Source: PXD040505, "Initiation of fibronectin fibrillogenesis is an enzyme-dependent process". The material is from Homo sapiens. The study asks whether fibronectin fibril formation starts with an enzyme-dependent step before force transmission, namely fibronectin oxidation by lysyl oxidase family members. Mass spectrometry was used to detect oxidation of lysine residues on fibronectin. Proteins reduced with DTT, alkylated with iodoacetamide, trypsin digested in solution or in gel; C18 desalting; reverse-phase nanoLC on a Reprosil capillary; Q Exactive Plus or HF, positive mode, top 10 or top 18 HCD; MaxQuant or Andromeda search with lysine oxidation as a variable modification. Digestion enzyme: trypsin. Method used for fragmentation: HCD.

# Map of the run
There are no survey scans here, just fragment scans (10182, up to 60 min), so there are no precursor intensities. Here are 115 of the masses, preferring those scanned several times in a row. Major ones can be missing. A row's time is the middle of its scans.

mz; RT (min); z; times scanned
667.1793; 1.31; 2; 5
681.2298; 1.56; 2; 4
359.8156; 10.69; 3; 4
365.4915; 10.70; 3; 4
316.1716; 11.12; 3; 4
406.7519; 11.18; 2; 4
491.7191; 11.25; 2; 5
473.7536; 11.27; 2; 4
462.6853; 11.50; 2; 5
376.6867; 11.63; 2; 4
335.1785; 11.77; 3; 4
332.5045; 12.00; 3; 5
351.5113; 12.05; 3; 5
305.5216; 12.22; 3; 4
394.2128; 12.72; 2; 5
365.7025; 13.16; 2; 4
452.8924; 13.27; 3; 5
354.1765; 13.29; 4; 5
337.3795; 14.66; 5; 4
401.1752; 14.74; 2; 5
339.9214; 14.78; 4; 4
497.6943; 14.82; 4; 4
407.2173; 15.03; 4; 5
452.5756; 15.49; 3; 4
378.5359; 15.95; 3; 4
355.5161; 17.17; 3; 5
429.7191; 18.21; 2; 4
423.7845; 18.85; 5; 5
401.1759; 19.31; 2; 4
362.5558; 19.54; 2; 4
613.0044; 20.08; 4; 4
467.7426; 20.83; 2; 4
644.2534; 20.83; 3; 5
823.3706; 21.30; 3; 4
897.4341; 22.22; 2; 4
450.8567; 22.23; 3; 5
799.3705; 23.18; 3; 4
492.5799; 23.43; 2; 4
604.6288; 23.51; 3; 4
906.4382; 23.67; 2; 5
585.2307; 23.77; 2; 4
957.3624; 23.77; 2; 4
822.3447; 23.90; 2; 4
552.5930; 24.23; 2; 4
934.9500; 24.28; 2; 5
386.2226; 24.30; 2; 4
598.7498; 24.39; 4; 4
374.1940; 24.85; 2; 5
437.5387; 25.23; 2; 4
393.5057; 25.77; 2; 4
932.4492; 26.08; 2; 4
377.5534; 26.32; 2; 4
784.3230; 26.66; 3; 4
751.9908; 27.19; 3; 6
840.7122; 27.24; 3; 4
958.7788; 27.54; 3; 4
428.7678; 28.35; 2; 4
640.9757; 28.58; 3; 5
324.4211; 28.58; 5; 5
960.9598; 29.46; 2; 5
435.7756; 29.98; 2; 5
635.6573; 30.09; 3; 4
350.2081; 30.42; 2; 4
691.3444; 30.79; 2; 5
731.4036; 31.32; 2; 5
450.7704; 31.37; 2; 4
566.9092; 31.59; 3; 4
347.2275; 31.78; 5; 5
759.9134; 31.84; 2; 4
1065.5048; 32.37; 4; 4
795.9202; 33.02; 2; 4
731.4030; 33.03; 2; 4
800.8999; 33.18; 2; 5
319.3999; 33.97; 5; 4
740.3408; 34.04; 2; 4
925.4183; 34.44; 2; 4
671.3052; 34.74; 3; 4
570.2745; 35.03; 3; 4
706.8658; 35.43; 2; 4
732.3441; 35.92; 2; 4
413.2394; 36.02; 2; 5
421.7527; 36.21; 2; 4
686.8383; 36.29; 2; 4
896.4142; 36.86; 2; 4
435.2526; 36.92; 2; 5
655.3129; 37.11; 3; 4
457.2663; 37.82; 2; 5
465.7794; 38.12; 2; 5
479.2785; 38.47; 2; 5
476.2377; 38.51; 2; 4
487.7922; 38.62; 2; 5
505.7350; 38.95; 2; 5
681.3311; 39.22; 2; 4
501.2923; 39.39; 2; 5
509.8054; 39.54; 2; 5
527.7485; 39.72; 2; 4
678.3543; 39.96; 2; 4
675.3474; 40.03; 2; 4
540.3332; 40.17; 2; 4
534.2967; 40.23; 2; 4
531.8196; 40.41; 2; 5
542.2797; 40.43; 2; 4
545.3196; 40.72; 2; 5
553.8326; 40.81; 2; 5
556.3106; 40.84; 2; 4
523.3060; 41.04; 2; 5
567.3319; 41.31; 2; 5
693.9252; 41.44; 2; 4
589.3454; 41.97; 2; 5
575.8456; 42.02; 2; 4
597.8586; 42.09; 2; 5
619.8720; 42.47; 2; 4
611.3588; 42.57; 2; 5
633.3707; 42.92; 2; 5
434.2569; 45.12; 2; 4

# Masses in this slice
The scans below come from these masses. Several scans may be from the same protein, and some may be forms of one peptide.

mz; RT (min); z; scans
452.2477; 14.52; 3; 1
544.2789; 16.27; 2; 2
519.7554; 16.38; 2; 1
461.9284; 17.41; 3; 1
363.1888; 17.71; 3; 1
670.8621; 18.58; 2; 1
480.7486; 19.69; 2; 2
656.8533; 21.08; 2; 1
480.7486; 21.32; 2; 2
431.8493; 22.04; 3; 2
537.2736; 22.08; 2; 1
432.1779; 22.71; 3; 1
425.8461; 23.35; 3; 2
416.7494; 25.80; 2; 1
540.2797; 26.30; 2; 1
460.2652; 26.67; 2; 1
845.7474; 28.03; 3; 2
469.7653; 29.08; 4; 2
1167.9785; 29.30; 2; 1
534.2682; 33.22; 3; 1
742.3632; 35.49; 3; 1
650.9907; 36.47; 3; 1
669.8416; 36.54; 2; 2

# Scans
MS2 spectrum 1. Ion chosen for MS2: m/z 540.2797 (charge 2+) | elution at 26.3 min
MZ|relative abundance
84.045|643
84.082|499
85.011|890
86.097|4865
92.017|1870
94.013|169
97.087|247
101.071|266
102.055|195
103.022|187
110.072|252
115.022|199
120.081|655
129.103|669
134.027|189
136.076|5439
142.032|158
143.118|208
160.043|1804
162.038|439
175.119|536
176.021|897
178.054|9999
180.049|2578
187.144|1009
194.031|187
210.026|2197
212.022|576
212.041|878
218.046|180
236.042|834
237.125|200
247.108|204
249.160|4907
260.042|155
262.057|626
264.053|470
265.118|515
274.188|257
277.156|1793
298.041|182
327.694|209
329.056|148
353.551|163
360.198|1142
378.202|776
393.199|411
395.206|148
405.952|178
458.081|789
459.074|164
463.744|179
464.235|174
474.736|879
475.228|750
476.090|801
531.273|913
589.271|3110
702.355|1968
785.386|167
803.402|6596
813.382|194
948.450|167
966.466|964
Likeliest peptide: LYTLNDNAR
ID confidence: firm, 99%
Could also be: -
Marked peaks: {"imm(L/I)": 86.097, "imm(Y)": 136.076, "y1": 175.119, "int(YT-CO)": 237.125, "int(YT-H2O)": 247.108, "a2": 249.160, "int(YT)": 265.118, "b2": 277.156, "y3": 360.198, "b3": 378.202, "y7-H2O 2+": 393.199, "y8-H2O 2+": 474.736, "y4": 475.228, "precursor-H2O 2+": 531.273, "y5": 589.271, "y6": 702.355, "y7-H2O": 785.386, "y7": 803.402, "y8-H2O": 948.450, "y8": 966.466}

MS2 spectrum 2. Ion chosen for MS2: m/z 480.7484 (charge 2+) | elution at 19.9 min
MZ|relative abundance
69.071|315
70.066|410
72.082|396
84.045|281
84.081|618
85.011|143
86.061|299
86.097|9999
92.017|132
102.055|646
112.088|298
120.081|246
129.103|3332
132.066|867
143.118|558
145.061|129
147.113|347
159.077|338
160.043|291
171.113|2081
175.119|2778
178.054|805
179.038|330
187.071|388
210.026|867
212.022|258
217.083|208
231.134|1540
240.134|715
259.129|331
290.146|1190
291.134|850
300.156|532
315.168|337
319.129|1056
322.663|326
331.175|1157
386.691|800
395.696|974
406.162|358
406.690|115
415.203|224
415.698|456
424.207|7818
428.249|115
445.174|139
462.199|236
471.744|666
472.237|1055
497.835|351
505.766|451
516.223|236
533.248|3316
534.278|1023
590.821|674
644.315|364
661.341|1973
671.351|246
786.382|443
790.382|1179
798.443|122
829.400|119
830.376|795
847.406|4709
Likeliest peptide: no reliable match

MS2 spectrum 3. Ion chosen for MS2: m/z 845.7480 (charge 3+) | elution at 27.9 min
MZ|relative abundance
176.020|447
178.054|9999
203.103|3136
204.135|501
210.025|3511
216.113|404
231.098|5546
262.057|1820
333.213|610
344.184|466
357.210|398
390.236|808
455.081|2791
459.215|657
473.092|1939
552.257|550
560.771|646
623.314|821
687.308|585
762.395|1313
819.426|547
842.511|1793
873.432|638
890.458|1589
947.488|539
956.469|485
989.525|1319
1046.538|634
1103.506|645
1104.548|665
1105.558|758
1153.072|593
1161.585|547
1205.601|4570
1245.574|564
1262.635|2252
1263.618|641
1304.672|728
Likeliest peptide: TEIDK[Carbamidomethyl]PSQM[Oxidation]QVTDVQDNSISVK
ID confidence: tentative, 55%
Could also be: TEID[Carbamidomethyl]KPSQM[Oxidation]QVTDVQDNSISVK (speculative, 15%)
Same sequence; the site is what is uncertain.
Marked peaks, taking the likeliest candidate: {"a2": 203.103, "b2": 231.098, "y3": 333.213, "b3": 344.184, "b4": 459.215, "b9 2+": 552.257, "y7": 762.395, "y8-NH3": 873.432, "y8": 890.458, "b8": 956.469, "y9": 989.525, "b9": 1103.506, "y10": 1104.548, "y10 isotope": 1105.558, "y20 2+": 1153.072, "y11": 1205.601, "y12": 1304.672}

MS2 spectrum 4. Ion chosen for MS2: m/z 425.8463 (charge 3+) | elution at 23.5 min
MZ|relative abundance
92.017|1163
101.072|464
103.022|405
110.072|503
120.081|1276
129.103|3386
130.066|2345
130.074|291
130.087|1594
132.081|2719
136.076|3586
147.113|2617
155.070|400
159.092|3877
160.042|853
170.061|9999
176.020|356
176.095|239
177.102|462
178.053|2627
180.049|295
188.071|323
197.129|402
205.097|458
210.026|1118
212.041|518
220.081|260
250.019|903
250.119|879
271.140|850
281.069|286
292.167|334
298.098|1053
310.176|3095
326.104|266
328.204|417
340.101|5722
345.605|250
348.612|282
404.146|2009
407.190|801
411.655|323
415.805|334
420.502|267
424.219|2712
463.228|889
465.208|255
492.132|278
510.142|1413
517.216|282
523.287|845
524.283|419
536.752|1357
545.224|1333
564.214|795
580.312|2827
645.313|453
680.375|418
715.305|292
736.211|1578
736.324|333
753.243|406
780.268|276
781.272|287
Likeliest peptide: WC[Carbamidomethyl]HDN[Ammonia-loss]GVNYK
ID confidence: fair, 70%
Could also be: -
Marked peaks: {"imm(H)": 110.072, "y1-H2O": 129.103, "y1-NH3": 130.087, "imm(Y)": 136.076, "y1": 147.113, "imm(W)": 159.092, "int(GVN)": 271.140, "y2-H2O": 292.167, "int(C[Carbamidomethyl]H)": 298.098, "y2": 310.176, "b5-NH3 2+": 340.101, "b5 2+": 348.612, "y3-NH3": 407.190, "y3": 424.219, "y8 2+": 465.208, "int(C[Carbamidomethyl]HDN[Ammonia-loss])": 510.142, "y4": 523.287, "y9 2+": 545.224, "y5": 580.312, "b6-NH3": 736.211, "b6": 753.243}

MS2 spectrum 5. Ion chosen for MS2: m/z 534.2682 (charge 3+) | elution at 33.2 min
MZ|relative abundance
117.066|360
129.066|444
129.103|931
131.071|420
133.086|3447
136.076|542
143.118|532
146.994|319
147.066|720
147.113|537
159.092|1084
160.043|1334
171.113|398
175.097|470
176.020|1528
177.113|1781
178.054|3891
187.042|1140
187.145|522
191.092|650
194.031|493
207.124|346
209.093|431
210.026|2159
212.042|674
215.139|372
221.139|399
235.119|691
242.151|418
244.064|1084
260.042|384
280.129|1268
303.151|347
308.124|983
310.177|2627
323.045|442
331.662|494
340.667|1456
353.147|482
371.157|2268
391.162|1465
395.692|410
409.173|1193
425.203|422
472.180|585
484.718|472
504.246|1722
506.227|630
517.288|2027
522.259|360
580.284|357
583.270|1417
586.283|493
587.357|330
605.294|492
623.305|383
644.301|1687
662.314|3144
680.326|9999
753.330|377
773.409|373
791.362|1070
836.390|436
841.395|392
Likeliest peptide: [Carbamidomethyl]-SYTITGLQPGTDYK
ID confidence: fair, 70%
Could also be: -
Marked peaks: {"a1": 117.066, "y1-H2O": 129.103, "imm(Y)": 136.076, "int(GL-CO)": 143.118, "y1": 147.113, "int(GL)": 171.113, "int(TI-CO)": 187.145, "int(TI)": 215.139, "int(LQ)": 242.151, "a2": 280.129, "b2": 308.124, "y2": 310.177, "y6-H2O 2+": 331.662, "y6 2+": 340.667, "int(PGTD)": 371.157, "b3-H2O": 391.162, "y7-H2O 2+": 395.692, "b3": 409.173, "y3": 425.203, "b4-H2O": 504.246, "b4": 522.259, "y5": 583.270, "b5-H2O": 605.294, "b5": 623.305, "b6-H2O": 662.314, "b6": 680.326, "y7-NH3": 791.362}

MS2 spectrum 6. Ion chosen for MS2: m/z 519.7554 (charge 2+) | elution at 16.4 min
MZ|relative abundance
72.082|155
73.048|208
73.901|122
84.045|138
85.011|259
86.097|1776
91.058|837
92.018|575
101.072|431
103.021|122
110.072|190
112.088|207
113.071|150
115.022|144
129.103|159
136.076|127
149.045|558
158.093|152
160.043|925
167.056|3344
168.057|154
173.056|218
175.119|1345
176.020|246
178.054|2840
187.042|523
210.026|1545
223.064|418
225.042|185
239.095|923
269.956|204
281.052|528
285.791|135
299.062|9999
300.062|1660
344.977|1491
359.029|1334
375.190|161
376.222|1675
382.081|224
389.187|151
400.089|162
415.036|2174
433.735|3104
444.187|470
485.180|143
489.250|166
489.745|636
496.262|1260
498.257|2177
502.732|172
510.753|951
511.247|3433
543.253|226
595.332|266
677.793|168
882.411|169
Likeliest peptide: [Carbamyl]-EDRVPHSR
ID confidence: good, 85%
Could also be: -
Marked peaks: {"imm(V)": 72.082, "imm(E-H2O)": 84.045, "imm(H)": 110.072, "imm(R-NH3)": 112.088, "y1-NH3": 158.093, "b1": 173.056, "y1": 175.119, "y6 2+": 376.222, "b6 2+": 389.187, "y7 2+": 433.735, "b3": 444.187, "y4": 496.262, "precursor-H2O 2+": 510.753, "precursor-NH3 2+": 511.247, "b4": 543.253, "y5": 595.332}

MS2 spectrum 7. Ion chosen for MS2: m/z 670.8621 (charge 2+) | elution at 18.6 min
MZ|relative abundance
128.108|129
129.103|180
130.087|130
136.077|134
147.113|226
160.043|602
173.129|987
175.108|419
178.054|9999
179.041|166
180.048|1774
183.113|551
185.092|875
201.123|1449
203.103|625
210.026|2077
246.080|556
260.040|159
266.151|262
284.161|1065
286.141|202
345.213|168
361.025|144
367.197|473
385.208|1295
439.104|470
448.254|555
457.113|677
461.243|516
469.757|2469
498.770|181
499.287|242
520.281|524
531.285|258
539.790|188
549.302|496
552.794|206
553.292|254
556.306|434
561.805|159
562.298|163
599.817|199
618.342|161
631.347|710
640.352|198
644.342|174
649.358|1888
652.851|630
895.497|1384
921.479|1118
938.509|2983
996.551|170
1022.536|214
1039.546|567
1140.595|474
Likeliest peptide: VTTTPK[Carbamyl]NGPGPTK
ID confidence: good, 90%
Could also be: -
Marked peaks: {"y1-H2O": 129.103, "y1-NH3": 130.087, "y1": 147.113, "a2": 173.129, "b2-H2O": 183.113, "b2": 201.123, "b3-H2O": 284.161, "y3": 345.213, "b4-H2O": 385.208, "b9-H2O 2+": 461.243, "y9 2+": 469.757, "y5": 499.287, "y10 2+": 520.281, "y6": 556.306, "y11-H2O 2+": 561.805, "y11-NH3 2+": 562.298, "b9-H2O": 921.479, "y9": 938.509, "y10-NH3": 1022.536, "y10": 1039.546, "y11": 1140.595}

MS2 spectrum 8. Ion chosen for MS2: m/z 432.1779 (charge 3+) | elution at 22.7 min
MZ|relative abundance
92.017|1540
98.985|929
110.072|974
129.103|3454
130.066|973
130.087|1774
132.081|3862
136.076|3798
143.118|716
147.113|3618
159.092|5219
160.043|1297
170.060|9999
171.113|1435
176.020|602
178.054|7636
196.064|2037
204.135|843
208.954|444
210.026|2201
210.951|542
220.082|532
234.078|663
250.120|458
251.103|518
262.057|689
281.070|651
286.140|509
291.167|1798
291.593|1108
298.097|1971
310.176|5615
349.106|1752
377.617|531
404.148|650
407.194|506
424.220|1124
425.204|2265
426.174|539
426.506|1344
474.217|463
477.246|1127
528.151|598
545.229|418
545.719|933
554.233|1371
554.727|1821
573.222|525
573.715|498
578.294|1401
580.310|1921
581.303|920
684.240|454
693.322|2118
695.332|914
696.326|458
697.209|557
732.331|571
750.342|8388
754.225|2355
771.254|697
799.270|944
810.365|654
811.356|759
Likeliest peptide: WC[Carbamidomethyl]HDN[Deamidated]GVN[Deamidated]YK
ID confidence: fair, 65%
Could also be: WC[Carbamidomethyl]HDN[Deamidated]GVNYK as its M+1 isotope (speculative, 30%)
Either deamidation, or the instrument picked a heavier isotope.
Marked peaks, taking the likeliest candidate: {"imm(H)": 110.072, "y1-H2O": 129.103, "y1-NH3": 130.087, "imm(Y)": 136.076, "y1": 147.113, "imm(W)": 159.092, "y2": 310.176, "b5-NH3 2+": 349.106, "b6-NH3 2+": 377.617, "y3-H2O": 407.194, "y3": 425.204, "precursor-H2O 3+": 426.174, "precursor-NH3 3+": 426.506, "int(C[Carbamidomethyl]HDN[Deamidated])": 528.151, "y9-H2O 2+": 545.719, "y9 2+": 554.727, "y5": 581.303, "y6": 696.326, "b5-NH3": 697.209, "b6-NH3": 754.225, "b6": 771.254, "y7": 811.356}

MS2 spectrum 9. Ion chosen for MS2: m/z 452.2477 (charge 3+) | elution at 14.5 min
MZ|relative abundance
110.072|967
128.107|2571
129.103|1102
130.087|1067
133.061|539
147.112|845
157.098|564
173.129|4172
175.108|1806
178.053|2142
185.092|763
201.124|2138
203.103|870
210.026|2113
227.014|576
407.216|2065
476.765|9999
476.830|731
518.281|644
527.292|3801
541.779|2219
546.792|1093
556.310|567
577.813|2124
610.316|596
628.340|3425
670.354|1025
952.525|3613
Against scan 7, this peptide measures about 14.01 Da heavier. The peaks in common include scan 7's b2, y1 and y6. Shifted by that mass, divided by the ion's charge: that scan's y9 to 952.525, y9 2+ to 476.765, y10 2+ to 527.292.
Likeliest peptide: VTTTPK[Carbamidomethyl]NGPGPTK
ID confidence: fair, 70%
Could also be: -
Marked peaks: {"y1-H2O": 129.103, "y1-NH3": 130.087, "y1": 147.112, "a2": 173.129, "int(TT-CO)": 175.108, "int(TT-H2O)": 185.092, "b2": 201.124, "int(TT)": 203.103, "y9 2+": 476.765, "y10-H2O 2+": 518.281, "y10 2+": 527.292, "y6": 556.310, "y11 2+": 577.813, "y12 2+": 628.340, "y7": 670.354, "y9": 952.525}

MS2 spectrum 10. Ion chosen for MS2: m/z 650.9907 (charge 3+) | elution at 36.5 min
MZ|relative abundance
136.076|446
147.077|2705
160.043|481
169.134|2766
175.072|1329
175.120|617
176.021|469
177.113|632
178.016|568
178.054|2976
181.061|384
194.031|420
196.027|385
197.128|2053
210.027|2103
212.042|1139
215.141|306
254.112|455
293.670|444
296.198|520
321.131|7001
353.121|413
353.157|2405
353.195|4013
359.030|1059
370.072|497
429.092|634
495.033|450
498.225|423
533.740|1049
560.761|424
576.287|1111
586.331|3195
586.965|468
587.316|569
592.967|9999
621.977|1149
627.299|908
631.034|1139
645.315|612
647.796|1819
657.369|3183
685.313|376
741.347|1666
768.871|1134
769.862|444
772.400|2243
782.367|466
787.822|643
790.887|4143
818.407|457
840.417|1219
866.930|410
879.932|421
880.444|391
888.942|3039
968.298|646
Likeliest peptide: SSPVVIDASTAIDAPSNLR, carrying a potassium ion in place of a proton (+37.956 Da) at an undetermined site
ID confidence: tentative, 40%
Could also be: -
Marked peaks: {"a2": 147.077, "b2": 175.072, "y1": 175.120, "b3-H2O": 254.112, "y5 2+": 293.670, "int(PVV)": 296.198, "y5": 586.331, "y17 3+": 592.967, "y18 3+": 621.977, "precursor-NH3 3+": 645.315, "y6": 657.369, "y14 2+": 741.347, "y7": 772.400, "y15-NH3 2+": 782.367, "y15 2+": 790.887, "y16 2+": 840.417, "y17-H2O 2+": 879.932, "y17-NH3 2+": 880.444, "y17 2+": 888.942}

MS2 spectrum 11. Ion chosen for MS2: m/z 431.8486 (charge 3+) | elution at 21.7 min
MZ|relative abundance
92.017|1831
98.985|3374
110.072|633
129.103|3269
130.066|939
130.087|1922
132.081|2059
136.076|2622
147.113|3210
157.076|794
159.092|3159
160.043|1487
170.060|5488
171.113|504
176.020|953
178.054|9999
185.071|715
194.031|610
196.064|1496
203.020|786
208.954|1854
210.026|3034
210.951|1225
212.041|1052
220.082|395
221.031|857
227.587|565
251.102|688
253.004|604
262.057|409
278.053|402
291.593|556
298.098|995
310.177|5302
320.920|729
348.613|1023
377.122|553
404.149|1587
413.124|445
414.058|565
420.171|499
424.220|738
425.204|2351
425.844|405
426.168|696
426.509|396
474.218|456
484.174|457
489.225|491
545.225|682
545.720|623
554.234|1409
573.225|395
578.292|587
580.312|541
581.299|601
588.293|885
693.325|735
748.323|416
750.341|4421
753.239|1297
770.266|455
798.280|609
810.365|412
Likeliest peptide: WC[Carbamidomethyl]HDNGVN[Deamidated]YK
ID confidence: good, 90%
Could also be: WC[Carbamidomethyl]HDN[Deamidated]GVNYK (speculative, 10%)
Same sequence; the site is what is uncertain.
Marked peaks, taking the likeliest candidate: {"imm(H)": 110.072, "y1-H2O": 129.103, "y1-NH3": 130.087, "imm(Y)": 136.076, "y1": 147.113, "imm(W)": 159.092, "y2": 310.177, "b5-NH3 2+": 348.613, "b6-NH3 2+": 377.122, "int(C[Carbamidomethyl]HD)": 413.124, "y3": 425.204, "precursor-H2O 3+": 425.844, "precursor-NH3 3+": 426.168, "y8 2+": 474.218, "b3": 484.174, "y9-H2O 2+": 545.225, "y9-NH3 2+": 545.720, "y9 2+": 554.234, "y5": 581.299, "b6-NH3": 753.239, "b6": 770.266, "y7": 810.365}

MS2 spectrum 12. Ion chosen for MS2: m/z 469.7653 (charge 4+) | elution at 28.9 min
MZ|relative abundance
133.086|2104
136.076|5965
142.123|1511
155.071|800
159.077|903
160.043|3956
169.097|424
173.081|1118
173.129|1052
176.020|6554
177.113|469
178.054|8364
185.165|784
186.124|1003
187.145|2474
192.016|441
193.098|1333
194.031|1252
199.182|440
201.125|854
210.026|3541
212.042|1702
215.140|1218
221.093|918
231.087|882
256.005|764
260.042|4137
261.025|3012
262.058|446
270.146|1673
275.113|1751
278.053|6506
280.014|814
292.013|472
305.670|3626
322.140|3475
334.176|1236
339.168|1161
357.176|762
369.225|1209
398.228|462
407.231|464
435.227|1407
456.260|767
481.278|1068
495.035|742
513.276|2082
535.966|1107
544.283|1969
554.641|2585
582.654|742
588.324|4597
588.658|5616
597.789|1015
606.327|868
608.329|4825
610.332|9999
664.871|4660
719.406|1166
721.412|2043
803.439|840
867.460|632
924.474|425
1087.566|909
Likeliest peptide: ITGYIIKYEK[Carbamidomethyl]PGSPPR
ID confidence: fair, 65%
Could also be: ITGYIIKYE[Carbamidomethyl]KPGSPPR (speculative, 5%)
Same sequence; the site is what is uncertain.
Marked peaks, taking the likeliest candidate: {"imm(Y)": 136.076, "a2": 187.145, "b2": 215.140, "y6 2+": 305.670, "int(TGY)": 322.140, "int(GYI)": 334.176, "int(PGSP)": 339.168, "y3": 369.225, "y7 2+": 398.228, "a4": 407.231, "b4": 435.227, "y4": 456.260, "y12 3+": 481.278, "y5": 513.276, "y9 2+": 544.283, "y14 3+": 554.641, "y15 3+": 588.324, "y15 3+ isotope": 588.658, "int(KYEK[Carbamidomethyl])": 606.327, "y10 2+": 608.329, "y6": 610.332, "y11 2+": 664.871, "y12 2+": 721.412, "y9": 1087.566}

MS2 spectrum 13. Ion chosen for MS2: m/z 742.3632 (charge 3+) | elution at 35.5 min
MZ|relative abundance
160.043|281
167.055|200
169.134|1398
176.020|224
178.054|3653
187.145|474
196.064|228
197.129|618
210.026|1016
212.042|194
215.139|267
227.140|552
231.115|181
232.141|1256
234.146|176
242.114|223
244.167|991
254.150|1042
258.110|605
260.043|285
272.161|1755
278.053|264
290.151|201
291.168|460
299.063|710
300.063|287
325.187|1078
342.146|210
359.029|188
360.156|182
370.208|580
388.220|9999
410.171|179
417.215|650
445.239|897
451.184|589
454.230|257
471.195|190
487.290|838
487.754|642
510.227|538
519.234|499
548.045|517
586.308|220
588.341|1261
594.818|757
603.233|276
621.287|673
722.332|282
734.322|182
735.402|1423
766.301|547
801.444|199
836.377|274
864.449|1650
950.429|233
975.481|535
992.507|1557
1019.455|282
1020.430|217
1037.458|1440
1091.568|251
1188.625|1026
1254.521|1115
Likeliest peptide: [Carbamidomethyl]-ITYGETGGNSPVQEFTVPGSK
ID confidence: fair, 70%
Could also be: -
Marked peaks: {"int(PV-CO)": 169.134, "int(PV)": 197.129, "y2": 234.146, "int(PGS)": 242.114, "a2": 244.167, "b2-H2O": 254.150, "int(QE)": 258.110, "b2": 272.161, "y3": 291.168, "int(PVQ)": 325.187, "y4-H2O": 370.208, "y4": 388.220, "b3-H2O": 417.215, "int(TYGE)": 451.184, "int(PVQE)": 454.230, "y5": 487.290, "y9-H2O 2+": 487.754, "y11-NH3 2+": 586.308, "y6": 588.341, "y11 2+": 594.818, "b5": 621.287, "b6": 722.332, "y7": 735.402, "b8": 836.377, "y8": 864.449, "b9": 950.429, "y9-NH3": 975.481, "y9": 992.507, "b10-H2O": 1019.455, "b10-NH3": 1020.430, "b10": 1037.458, "y10": 1091.568, "y11": 1188.625}

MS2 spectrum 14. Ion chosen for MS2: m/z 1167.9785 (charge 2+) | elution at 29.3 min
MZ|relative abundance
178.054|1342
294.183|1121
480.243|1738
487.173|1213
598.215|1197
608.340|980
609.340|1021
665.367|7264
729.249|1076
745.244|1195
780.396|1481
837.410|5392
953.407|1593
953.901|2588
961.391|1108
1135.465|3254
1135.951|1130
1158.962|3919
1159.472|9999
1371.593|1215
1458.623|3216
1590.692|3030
Likeliest peptide: QGEN[Deamidated]GQMMSC[Carbamidomethyl]TC[Carbamidomethyl]LGN[Deamidated]GKGEFK
ID confidence: good, 90%
Could also be: -
Marked peaks: {"y2": 294.183, "y4": 480.243, "b5": 487.173, "b6-NH3": 598.215, "y5": 608.340, "y6": 665.367, "b7-NH3": 729.249, "y7": 780.396, "y8": 837.410, "y17 2+": 953.407, "y17 2+ isotope": 953.901, "precursor-H2O 2+": 1158.962, "precursor-NH3 2+": 1159.472, "y12": 1371.593, "y13": 1458.623}

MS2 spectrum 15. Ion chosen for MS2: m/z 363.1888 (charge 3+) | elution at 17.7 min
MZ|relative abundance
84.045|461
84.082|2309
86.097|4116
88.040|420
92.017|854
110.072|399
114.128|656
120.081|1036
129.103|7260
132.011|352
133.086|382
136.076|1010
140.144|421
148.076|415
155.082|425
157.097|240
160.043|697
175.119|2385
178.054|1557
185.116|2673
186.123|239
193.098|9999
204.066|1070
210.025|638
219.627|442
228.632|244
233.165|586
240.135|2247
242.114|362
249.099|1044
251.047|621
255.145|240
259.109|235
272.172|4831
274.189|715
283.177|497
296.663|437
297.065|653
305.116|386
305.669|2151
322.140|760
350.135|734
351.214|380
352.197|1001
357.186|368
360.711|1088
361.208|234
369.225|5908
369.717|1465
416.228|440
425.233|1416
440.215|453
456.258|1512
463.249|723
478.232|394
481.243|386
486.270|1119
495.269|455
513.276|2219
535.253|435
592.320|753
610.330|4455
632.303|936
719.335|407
Likeliest peptide: [Carbamidomethyl]-YEKPGSPPR
ID confidence: fair, 70%
Could also be: -
Marked peaks: {"imm(E-H2O)": 84.045, "imm(K-NH3)": 84.082, "imm(Y)": 136.076, "int(PG)": 155.082, "y1": 175.119, "y3 2+": 185.116, "a1": 193.098, "y4-H2O 2+": 219.627, "y4 2+": 228.632, "int(PGS)": 242.114, "y2-NH3": 255.145, "y2": 272.172, "int(KPG)": 283.177, "y6-H2O 2+": 296.663, "y6 2+": 305.669, "a2": 322.140, "b2": 350.135, "y3-H2O": 351.214, "y3-NH3": 352.197, "precursor-H2O 3+": 357.186, "y7-H2O 2+": 360.711, "y7-NH3 2+": 361.208, "y3": 369.225, "y7 2+": 369.717, "y8-H2O 2+": 425.233, "y4": 456.258, "b3": 478.232, "y5-H2O": 495.269, "y5": 513.276, "y6-H2O": 592.320, "y6": 610.330, "b5": 632.303, "b6": 719.335}

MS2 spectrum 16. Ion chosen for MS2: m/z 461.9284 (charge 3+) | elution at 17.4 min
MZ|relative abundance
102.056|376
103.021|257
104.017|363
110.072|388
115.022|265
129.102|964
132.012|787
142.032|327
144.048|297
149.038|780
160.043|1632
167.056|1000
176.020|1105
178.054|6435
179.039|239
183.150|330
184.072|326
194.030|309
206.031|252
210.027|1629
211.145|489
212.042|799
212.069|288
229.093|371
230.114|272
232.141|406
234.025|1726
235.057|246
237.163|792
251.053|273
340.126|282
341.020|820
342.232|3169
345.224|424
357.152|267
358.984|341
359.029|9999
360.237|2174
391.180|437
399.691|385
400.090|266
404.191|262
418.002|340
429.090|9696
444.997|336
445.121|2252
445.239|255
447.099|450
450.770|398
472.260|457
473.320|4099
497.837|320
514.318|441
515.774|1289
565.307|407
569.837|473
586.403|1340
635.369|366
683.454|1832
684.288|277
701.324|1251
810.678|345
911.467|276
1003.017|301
Likeliest peptide: NNQKSEPLIGRK
ID confidence: firm, 99%
Could also be: -
Marked peaks: {"imm(E)": 102.056, "y1-H2O": 129.102, "b2-NH3": 212.069, "b2": 229.093, "y4 2+": 237.163, "b3-NH3": 340.126, "y6 2+": 342.232, "b3": 357.152, "y3": 360.237, "b7-NH3 2+": 391.180, "b7 2+": 399.691, "y4": 473.320, "y9 2+": 514.318, "y10-NH3 2+": 569.837, "y5": 586.403, "y11 2+": 635.369, "y6": 683.454, "b6-NH3": 684.288, "b6": 701.324, "b8": 911.467}

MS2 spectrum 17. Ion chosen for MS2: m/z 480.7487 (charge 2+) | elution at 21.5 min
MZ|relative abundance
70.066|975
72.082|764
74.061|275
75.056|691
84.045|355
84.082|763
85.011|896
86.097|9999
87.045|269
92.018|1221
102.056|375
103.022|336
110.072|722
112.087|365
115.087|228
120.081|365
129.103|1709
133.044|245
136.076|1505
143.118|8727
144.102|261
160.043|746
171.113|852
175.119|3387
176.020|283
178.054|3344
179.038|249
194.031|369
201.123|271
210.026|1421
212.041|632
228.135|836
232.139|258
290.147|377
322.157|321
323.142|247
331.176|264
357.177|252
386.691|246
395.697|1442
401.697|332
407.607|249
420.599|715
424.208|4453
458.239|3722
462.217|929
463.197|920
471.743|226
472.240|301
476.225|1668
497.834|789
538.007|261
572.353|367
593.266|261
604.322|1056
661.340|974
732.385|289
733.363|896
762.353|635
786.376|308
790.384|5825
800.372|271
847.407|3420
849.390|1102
Likeliest peptide: IGE[Carbamidomethyl]KWDR
ID confidence: speculative, 35%
Could also be: IGEK[Carbamidomethyl]WDR (speculative, 25%); [Carbamidomethyl]-IGEKWDR (speculative, 15%)
Same sequence; the site is what is uncertain.
Marked peaks, taking the likeliest candidate: {"imm(K-NH3)": 84.082, "imm(L/I)": 86.097, "imm(R-NH3)": 112.087, "a2": 143.118, "b2": 171.113, "y1": 175.119, "y2": 290.147, "b3": 357.177, "y5-H2O 2+": 386.691, "y5 2+": 395.697, "y6 2+": 424.208, "precursor-H2O 2+": 471.743, "precursor-NH3 2+": 472.240, "y3": 476.225, "y4": 604.322, "b6": 786.376, "y5": 790.384, "y6": 847.407}

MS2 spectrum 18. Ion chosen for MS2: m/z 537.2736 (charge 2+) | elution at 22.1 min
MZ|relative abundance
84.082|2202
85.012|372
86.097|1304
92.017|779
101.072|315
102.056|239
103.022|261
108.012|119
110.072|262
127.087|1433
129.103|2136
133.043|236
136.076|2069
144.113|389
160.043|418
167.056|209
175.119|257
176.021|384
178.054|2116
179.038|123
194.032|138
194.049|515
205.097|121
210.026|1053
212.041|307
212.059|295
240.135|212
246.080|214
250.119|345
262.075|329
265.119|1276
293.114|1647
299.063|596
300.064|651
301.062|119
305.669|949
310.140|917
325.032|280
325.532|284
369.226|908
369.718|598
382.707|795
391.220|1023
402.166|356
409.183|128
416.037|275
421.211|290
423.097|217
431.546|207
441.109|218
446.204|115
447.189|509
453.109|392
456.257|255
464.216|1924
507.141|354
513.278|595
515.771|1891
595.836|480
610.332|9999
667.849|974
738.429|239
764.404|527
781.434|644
Likeliest peptide: YEK[Carbamyl]PGSPPR
ID confidence: good, 90%
Could also be: -
Marked peaks: {"imm(E)": 102.056, "imm(Y)": 136.076, "y1": 175.119, "a2": 265.119, "b2": 293.114, "y6 2+": 305.669, "y3": 369.226, "y7-NH3 2+": 382.707, "y7 2+": 391.220, "b3-H2O": 446.204, "b3-NH3": 447.189, "y4": 456.257, "b3": 464.216, "y5": 513.278, "y6": 610.332, "y7-NH3": 764.404, "y7": 781.434}

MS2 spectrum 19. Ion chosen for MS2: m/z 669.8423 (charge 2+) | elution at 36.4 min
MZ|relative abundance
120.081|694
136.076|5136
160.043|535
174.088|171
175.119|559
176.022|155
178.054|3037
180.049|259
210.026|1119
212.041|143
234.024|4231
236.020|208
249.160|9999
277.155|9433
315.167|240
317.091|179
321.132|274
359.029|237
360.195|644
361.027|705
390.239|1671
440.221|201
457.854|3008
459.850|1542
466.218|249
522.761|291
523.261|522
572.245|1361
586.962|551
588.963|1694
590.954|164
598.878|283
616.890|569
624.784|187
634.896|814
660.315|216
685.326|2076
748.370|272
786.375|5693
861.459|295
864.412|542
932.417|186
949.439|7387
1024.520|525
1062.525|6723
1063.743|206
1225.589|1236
Compared with scan 1, this peptide measures about 259.13 Da heavier. The peaks in common include scan 1's b2 and y1. Shifted by that mass: that scan's y7 to 1062.525 (y9 here), y8 to 1225.589 (y10 here).
Likeliest peptide: IYLYTLN[Ammonia-loss]DNAR
ID confidence: fair, 65%
Could also be: IYLYTLNDN[Ammonia-loss]AR (speculative, 5%)
Same sequence; the site is what is uncertain.
Marked peaks, taking the likeliest candidate: {"imm(Y)": 136.076, "y1": 175.119, "a2": 249.160, "b2": 277.155, "b3": 390.239, "int(YLY)": 440.221, "y8-H2O 2+": 466.218, "y9-H2O 2+": 522.761, "y5": 572.245, "y6": 685.326, "y7": 786.375, "y8-NH3": 932.417, "y8": 949.439, "y9": 1062.525, "y10": 1225.589}

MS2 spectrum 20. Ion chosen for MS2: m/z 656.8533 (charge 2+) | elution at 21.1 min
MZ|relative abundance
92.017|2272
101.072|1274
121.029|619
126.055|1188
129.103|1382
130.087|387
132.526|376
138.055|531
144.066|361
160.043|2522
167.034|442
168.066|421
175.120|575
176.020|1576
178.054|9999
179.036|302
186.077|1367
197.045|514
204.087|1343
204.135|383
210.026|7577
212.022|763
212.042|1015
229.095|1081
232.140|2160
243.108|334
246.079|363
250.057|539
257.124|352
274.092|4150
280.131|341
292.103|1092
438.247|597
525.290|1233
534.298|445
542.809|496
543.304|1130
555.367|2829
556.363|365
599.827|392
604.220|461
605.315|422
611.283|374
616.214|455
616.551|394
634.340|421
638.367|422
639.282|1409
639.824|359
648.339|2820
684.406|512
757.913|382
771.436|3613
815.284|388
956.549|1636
Likeliest peptide: NNQK[Carbamidomethyl]SEPLIGR
ID confidence: good, 90%
Could also be: -
Marked peaks: {"imm(Q)": 101.072, "y1": 175.120, "b2": 229.095, "y2": 232.140, "y9-NH3 2+": 534.298, "y9 2+": 542.809, "y5": 555.367, "y10 2+": 599.827, "b5-H2O": 611.283, "precursor-NH3 2+": 648.339, "y6": 684.406, "y7": 771.436, "y8": 956.549}

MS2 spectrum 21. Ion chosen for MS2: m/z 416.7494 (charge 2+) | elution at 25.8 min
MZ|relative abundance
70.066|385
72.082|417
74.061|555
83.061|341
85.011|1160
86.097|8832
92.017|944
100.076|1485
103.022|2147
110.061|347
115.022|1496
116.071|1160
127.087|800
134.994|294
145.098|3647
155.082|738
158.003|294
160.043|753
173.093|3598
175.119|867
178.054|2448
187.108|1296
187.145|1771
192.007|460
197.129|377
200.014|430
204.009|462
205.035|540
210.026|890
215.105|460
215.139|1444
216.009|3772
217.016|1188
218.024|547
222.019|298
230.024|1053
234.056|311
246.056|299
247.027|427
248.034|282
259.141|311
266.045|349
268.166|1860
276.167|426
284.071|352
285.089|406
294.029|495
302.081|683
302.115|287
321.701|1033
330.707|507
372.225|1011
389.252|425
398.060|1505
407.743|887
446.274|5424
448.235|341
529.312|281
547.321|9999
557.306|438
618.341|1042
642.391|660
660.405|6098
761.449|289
Likeliest peptide: ATLTGLTR
ID confidence: firm, 99%
Could also be: -
Marked peaks: {"imm(T)": 74.061, "imm(L/I)": 86.097, "a2": 145.098, "b2-H2O": 155.082, "b2": 173.093, "y1": 175.119, "int(TL-CO)": 187.145, "int(TL-H2O)": 197.129, "int(TL)": 215.139, "y2-NH3": 259.141, "b3-H2O": 268.166, "y2": 276.167, "y6-H2O 2+": 321.701, "y6 2+": 330.707, "y3-NH3": 372.225, "y3": 389.252, "precursor-H2O 2+": 407.743, "y4": 446.274, "y5-H2O": 529.312, "y5": 547.321, "y6-H2O": 642.391, "y6": 660.405, "y7": 761.449}

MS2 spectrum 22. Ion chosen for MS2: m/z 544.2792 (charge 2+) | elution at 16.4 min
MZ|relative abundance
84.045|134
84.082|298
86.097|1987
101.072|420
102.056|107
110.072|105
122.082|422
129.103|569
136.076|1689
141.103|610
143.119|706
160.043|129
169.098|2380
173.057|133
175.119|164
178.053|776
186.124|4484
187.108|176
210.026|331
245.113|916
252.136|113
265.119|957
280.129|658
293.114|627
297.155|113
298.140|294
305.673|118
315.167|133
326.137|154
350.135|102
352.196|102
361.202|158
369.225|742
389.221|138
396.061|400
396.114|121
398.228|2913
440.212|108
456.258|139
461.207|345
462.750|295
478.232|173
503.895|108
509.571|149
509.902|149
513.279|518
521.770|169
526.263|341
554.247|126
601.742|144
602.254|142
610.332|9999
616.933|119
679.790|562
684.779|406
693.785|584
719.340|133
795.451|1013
Relative to scan 18, the neutral mass is about 14.01 Da heavier. Shared peaks include that scan's b2, y1, y3, y4, y5, y6 and y6 2+. Moved by the same mass, divided by the ion's charge: scan 18's b3 to 478.232, y7 to 795.451, y7 2+ to 398.228.
Likeliest peptide: YEK[Carbamidomethyl]PGSPPR
ID confidence: good, 90%
Could also be: -
Marked peaks: {"imm(E-H2O)": 84.045, "imm(E)": 102.056, "imm(Y)": 136.076, "y1": 175.119, "a2": 265.119, "b2": 293.114, "y6-NH3 2+": 297.155, "y6 2+": 305.673, "int(EK[Carbamidomethyl])": 315.167, "y3-NH3": 352.196, "y3": 369.225, "y7-H2O 2+": 389.221, "y7 2+": 398.228, "y4": 456.258, "b3-NH3": 461.207, "y8 2+": 462.750, "b3": 478.232, "y5": 513.279, "y6": 610.332, "b6": 719.340, "y7": 795.451}

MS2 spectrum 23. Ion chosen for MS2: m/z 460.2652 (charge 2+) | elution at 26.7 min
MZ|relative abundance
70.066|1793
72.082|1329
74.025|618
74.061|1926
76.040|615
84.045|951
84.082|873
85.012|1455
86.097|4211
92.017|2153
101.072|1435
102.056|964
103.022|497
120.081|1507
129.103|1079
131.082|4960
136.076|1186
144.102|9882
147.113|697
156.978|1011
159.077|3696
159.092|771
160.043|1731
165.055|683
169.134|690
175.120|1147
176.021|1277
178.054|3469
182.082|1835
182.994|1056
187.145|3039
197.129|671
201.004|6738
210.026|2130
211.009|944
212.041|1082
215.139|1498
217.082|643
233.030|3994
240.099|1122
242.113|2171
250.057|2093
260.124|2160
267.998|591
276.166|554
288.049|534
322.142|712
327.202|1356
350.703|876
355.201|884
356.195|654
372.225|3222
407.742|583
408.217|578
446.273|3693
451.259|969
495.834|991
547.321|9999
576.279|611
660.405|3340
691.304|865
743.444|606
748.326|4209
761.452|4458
Relative to scan 21, this peptide measures about 87.03 Da heavier. Shared peaks include that scan's y1, y2, y4, y5, y6 and y7. Moved by the same mass: that scan's b2 to 260.124 (b3 here).
Likeliest peptide: SATLTGLTR
ID confidence: firm, 99%
Could also be: -
Marked peaks: {"imm(T)": 74.061, "imm(L/I)": 86.097, "a2": 131.082, "b2": 159.077, "y1": 175.120, "b3-H2O": 242.113, "b3": 260.124, "y2": 276.166, "b4-H2O": 355.201, "y3-NH3": 372.225, "y8-H2O 2+": 407.742, "y4": 446.273, "precursor-H2O 2+": 451.259, "y5": 547.321, "y6": 660.405, "y7-H2O": 743.444, "y7": 761.452}

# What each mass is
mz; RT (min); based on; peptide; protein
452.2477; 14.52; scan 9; VTTTPK[Carbamidomethyl]NGPGPTK (uncertain); FN1, if the peptide is right
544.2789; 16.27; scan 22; YEK[Carbamidomethyl]PGSPPR; FN1
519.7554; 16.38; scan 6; [Carbamyl]-EDRVPHSR; FN1
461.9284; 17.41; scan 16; NNQKSEPLIGRK; FN1
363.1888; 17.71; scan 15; [Carbamidomethyl]-YEKPGSPPR (uncertain); FN1, if the peptide is right
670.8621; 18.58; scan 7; VTTTPK[Carbamyl]NGPGPTK; FN1
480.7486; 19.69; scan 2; unassigned; -
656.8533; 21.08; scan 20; NNQK[Carbamidomethyl]SEPLIGR; FN1
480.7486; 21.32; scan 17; IGE[Carbamidomethyl]KWDR (only a guess); FN1, if the peptide is right
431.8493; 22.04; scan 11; WC[Carbamidomethyl]HDNGVN[Deamidated]YK (site uncertain); FN1
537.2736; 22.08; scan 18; YEK[Carbamyl]PGSPPR; FN1
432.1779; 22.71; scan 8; WC[Carbamidomethyl]HDN[Deamidated]GVN[Deamidated]YK (uncertain); FN1
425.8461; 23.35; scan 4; WC[Carbamidomethyl]HDN[Ammonia-loss]GVNYK (uncertain); FN1, if the peptide is right
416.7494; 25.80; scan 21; ATLTGLTR; FN1
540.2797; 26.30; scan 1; LYTLNDNAR; FN1
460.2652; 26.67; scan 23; SATLTGLTR; FN1
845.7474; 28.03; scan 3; TEIDK[Carbamidomethyl]PSQM[Oxidation]QVTDVQDNSISVK (uncertain); FN1, if the peptide is right
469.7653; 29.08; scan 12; ITGYIIKYEK[Carbamidomethyl]PGSPPR (uncertain); FN1, if the peptide is right
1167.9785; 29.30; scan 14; QGEN[Deamidated]GQMMSC[Carbamidomethyl]TC[Carbamidomethyl]LGN[Deamidated]GKGEFK; FN1
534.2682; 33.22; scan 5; [Carbamidomethyl]-SYTITGLQPGTDYK (uncertain); FN1, if the peptide is right
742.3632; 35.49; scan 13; [Carbamidomethyl]-ITYGETGGNSPVQEFTVPGSK (uncertain); FN1, if the peptide is right
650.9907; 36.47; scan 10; SSPVVIDASTAIDAPSNLR, carrying a potassium ion in place of a proton (+37.956 Da) at an undetermined site (only a guess); FN1, if the peptide is right
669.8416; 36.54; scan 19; IYLYTLN[Ammonia-loss]DNAR (uncertain); FN1, if the peptide is right

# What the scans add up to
- Scans 1, 6, 7, 8, 11, 14, 16, 18, 20, 21, 22 and 23: 10 peptides of Fibronectin (FN1, P02751). These scans cover residues 1494-1501, 1665-1677, 1974-1982, 2028-2036, 2069-2080, 2247-2255, 2341-2350 and 2358-2378 of its 2477 residues. Scans 3, 4, 5, 9, 10, 12, 13, 15, 17 and 19 may belong here too.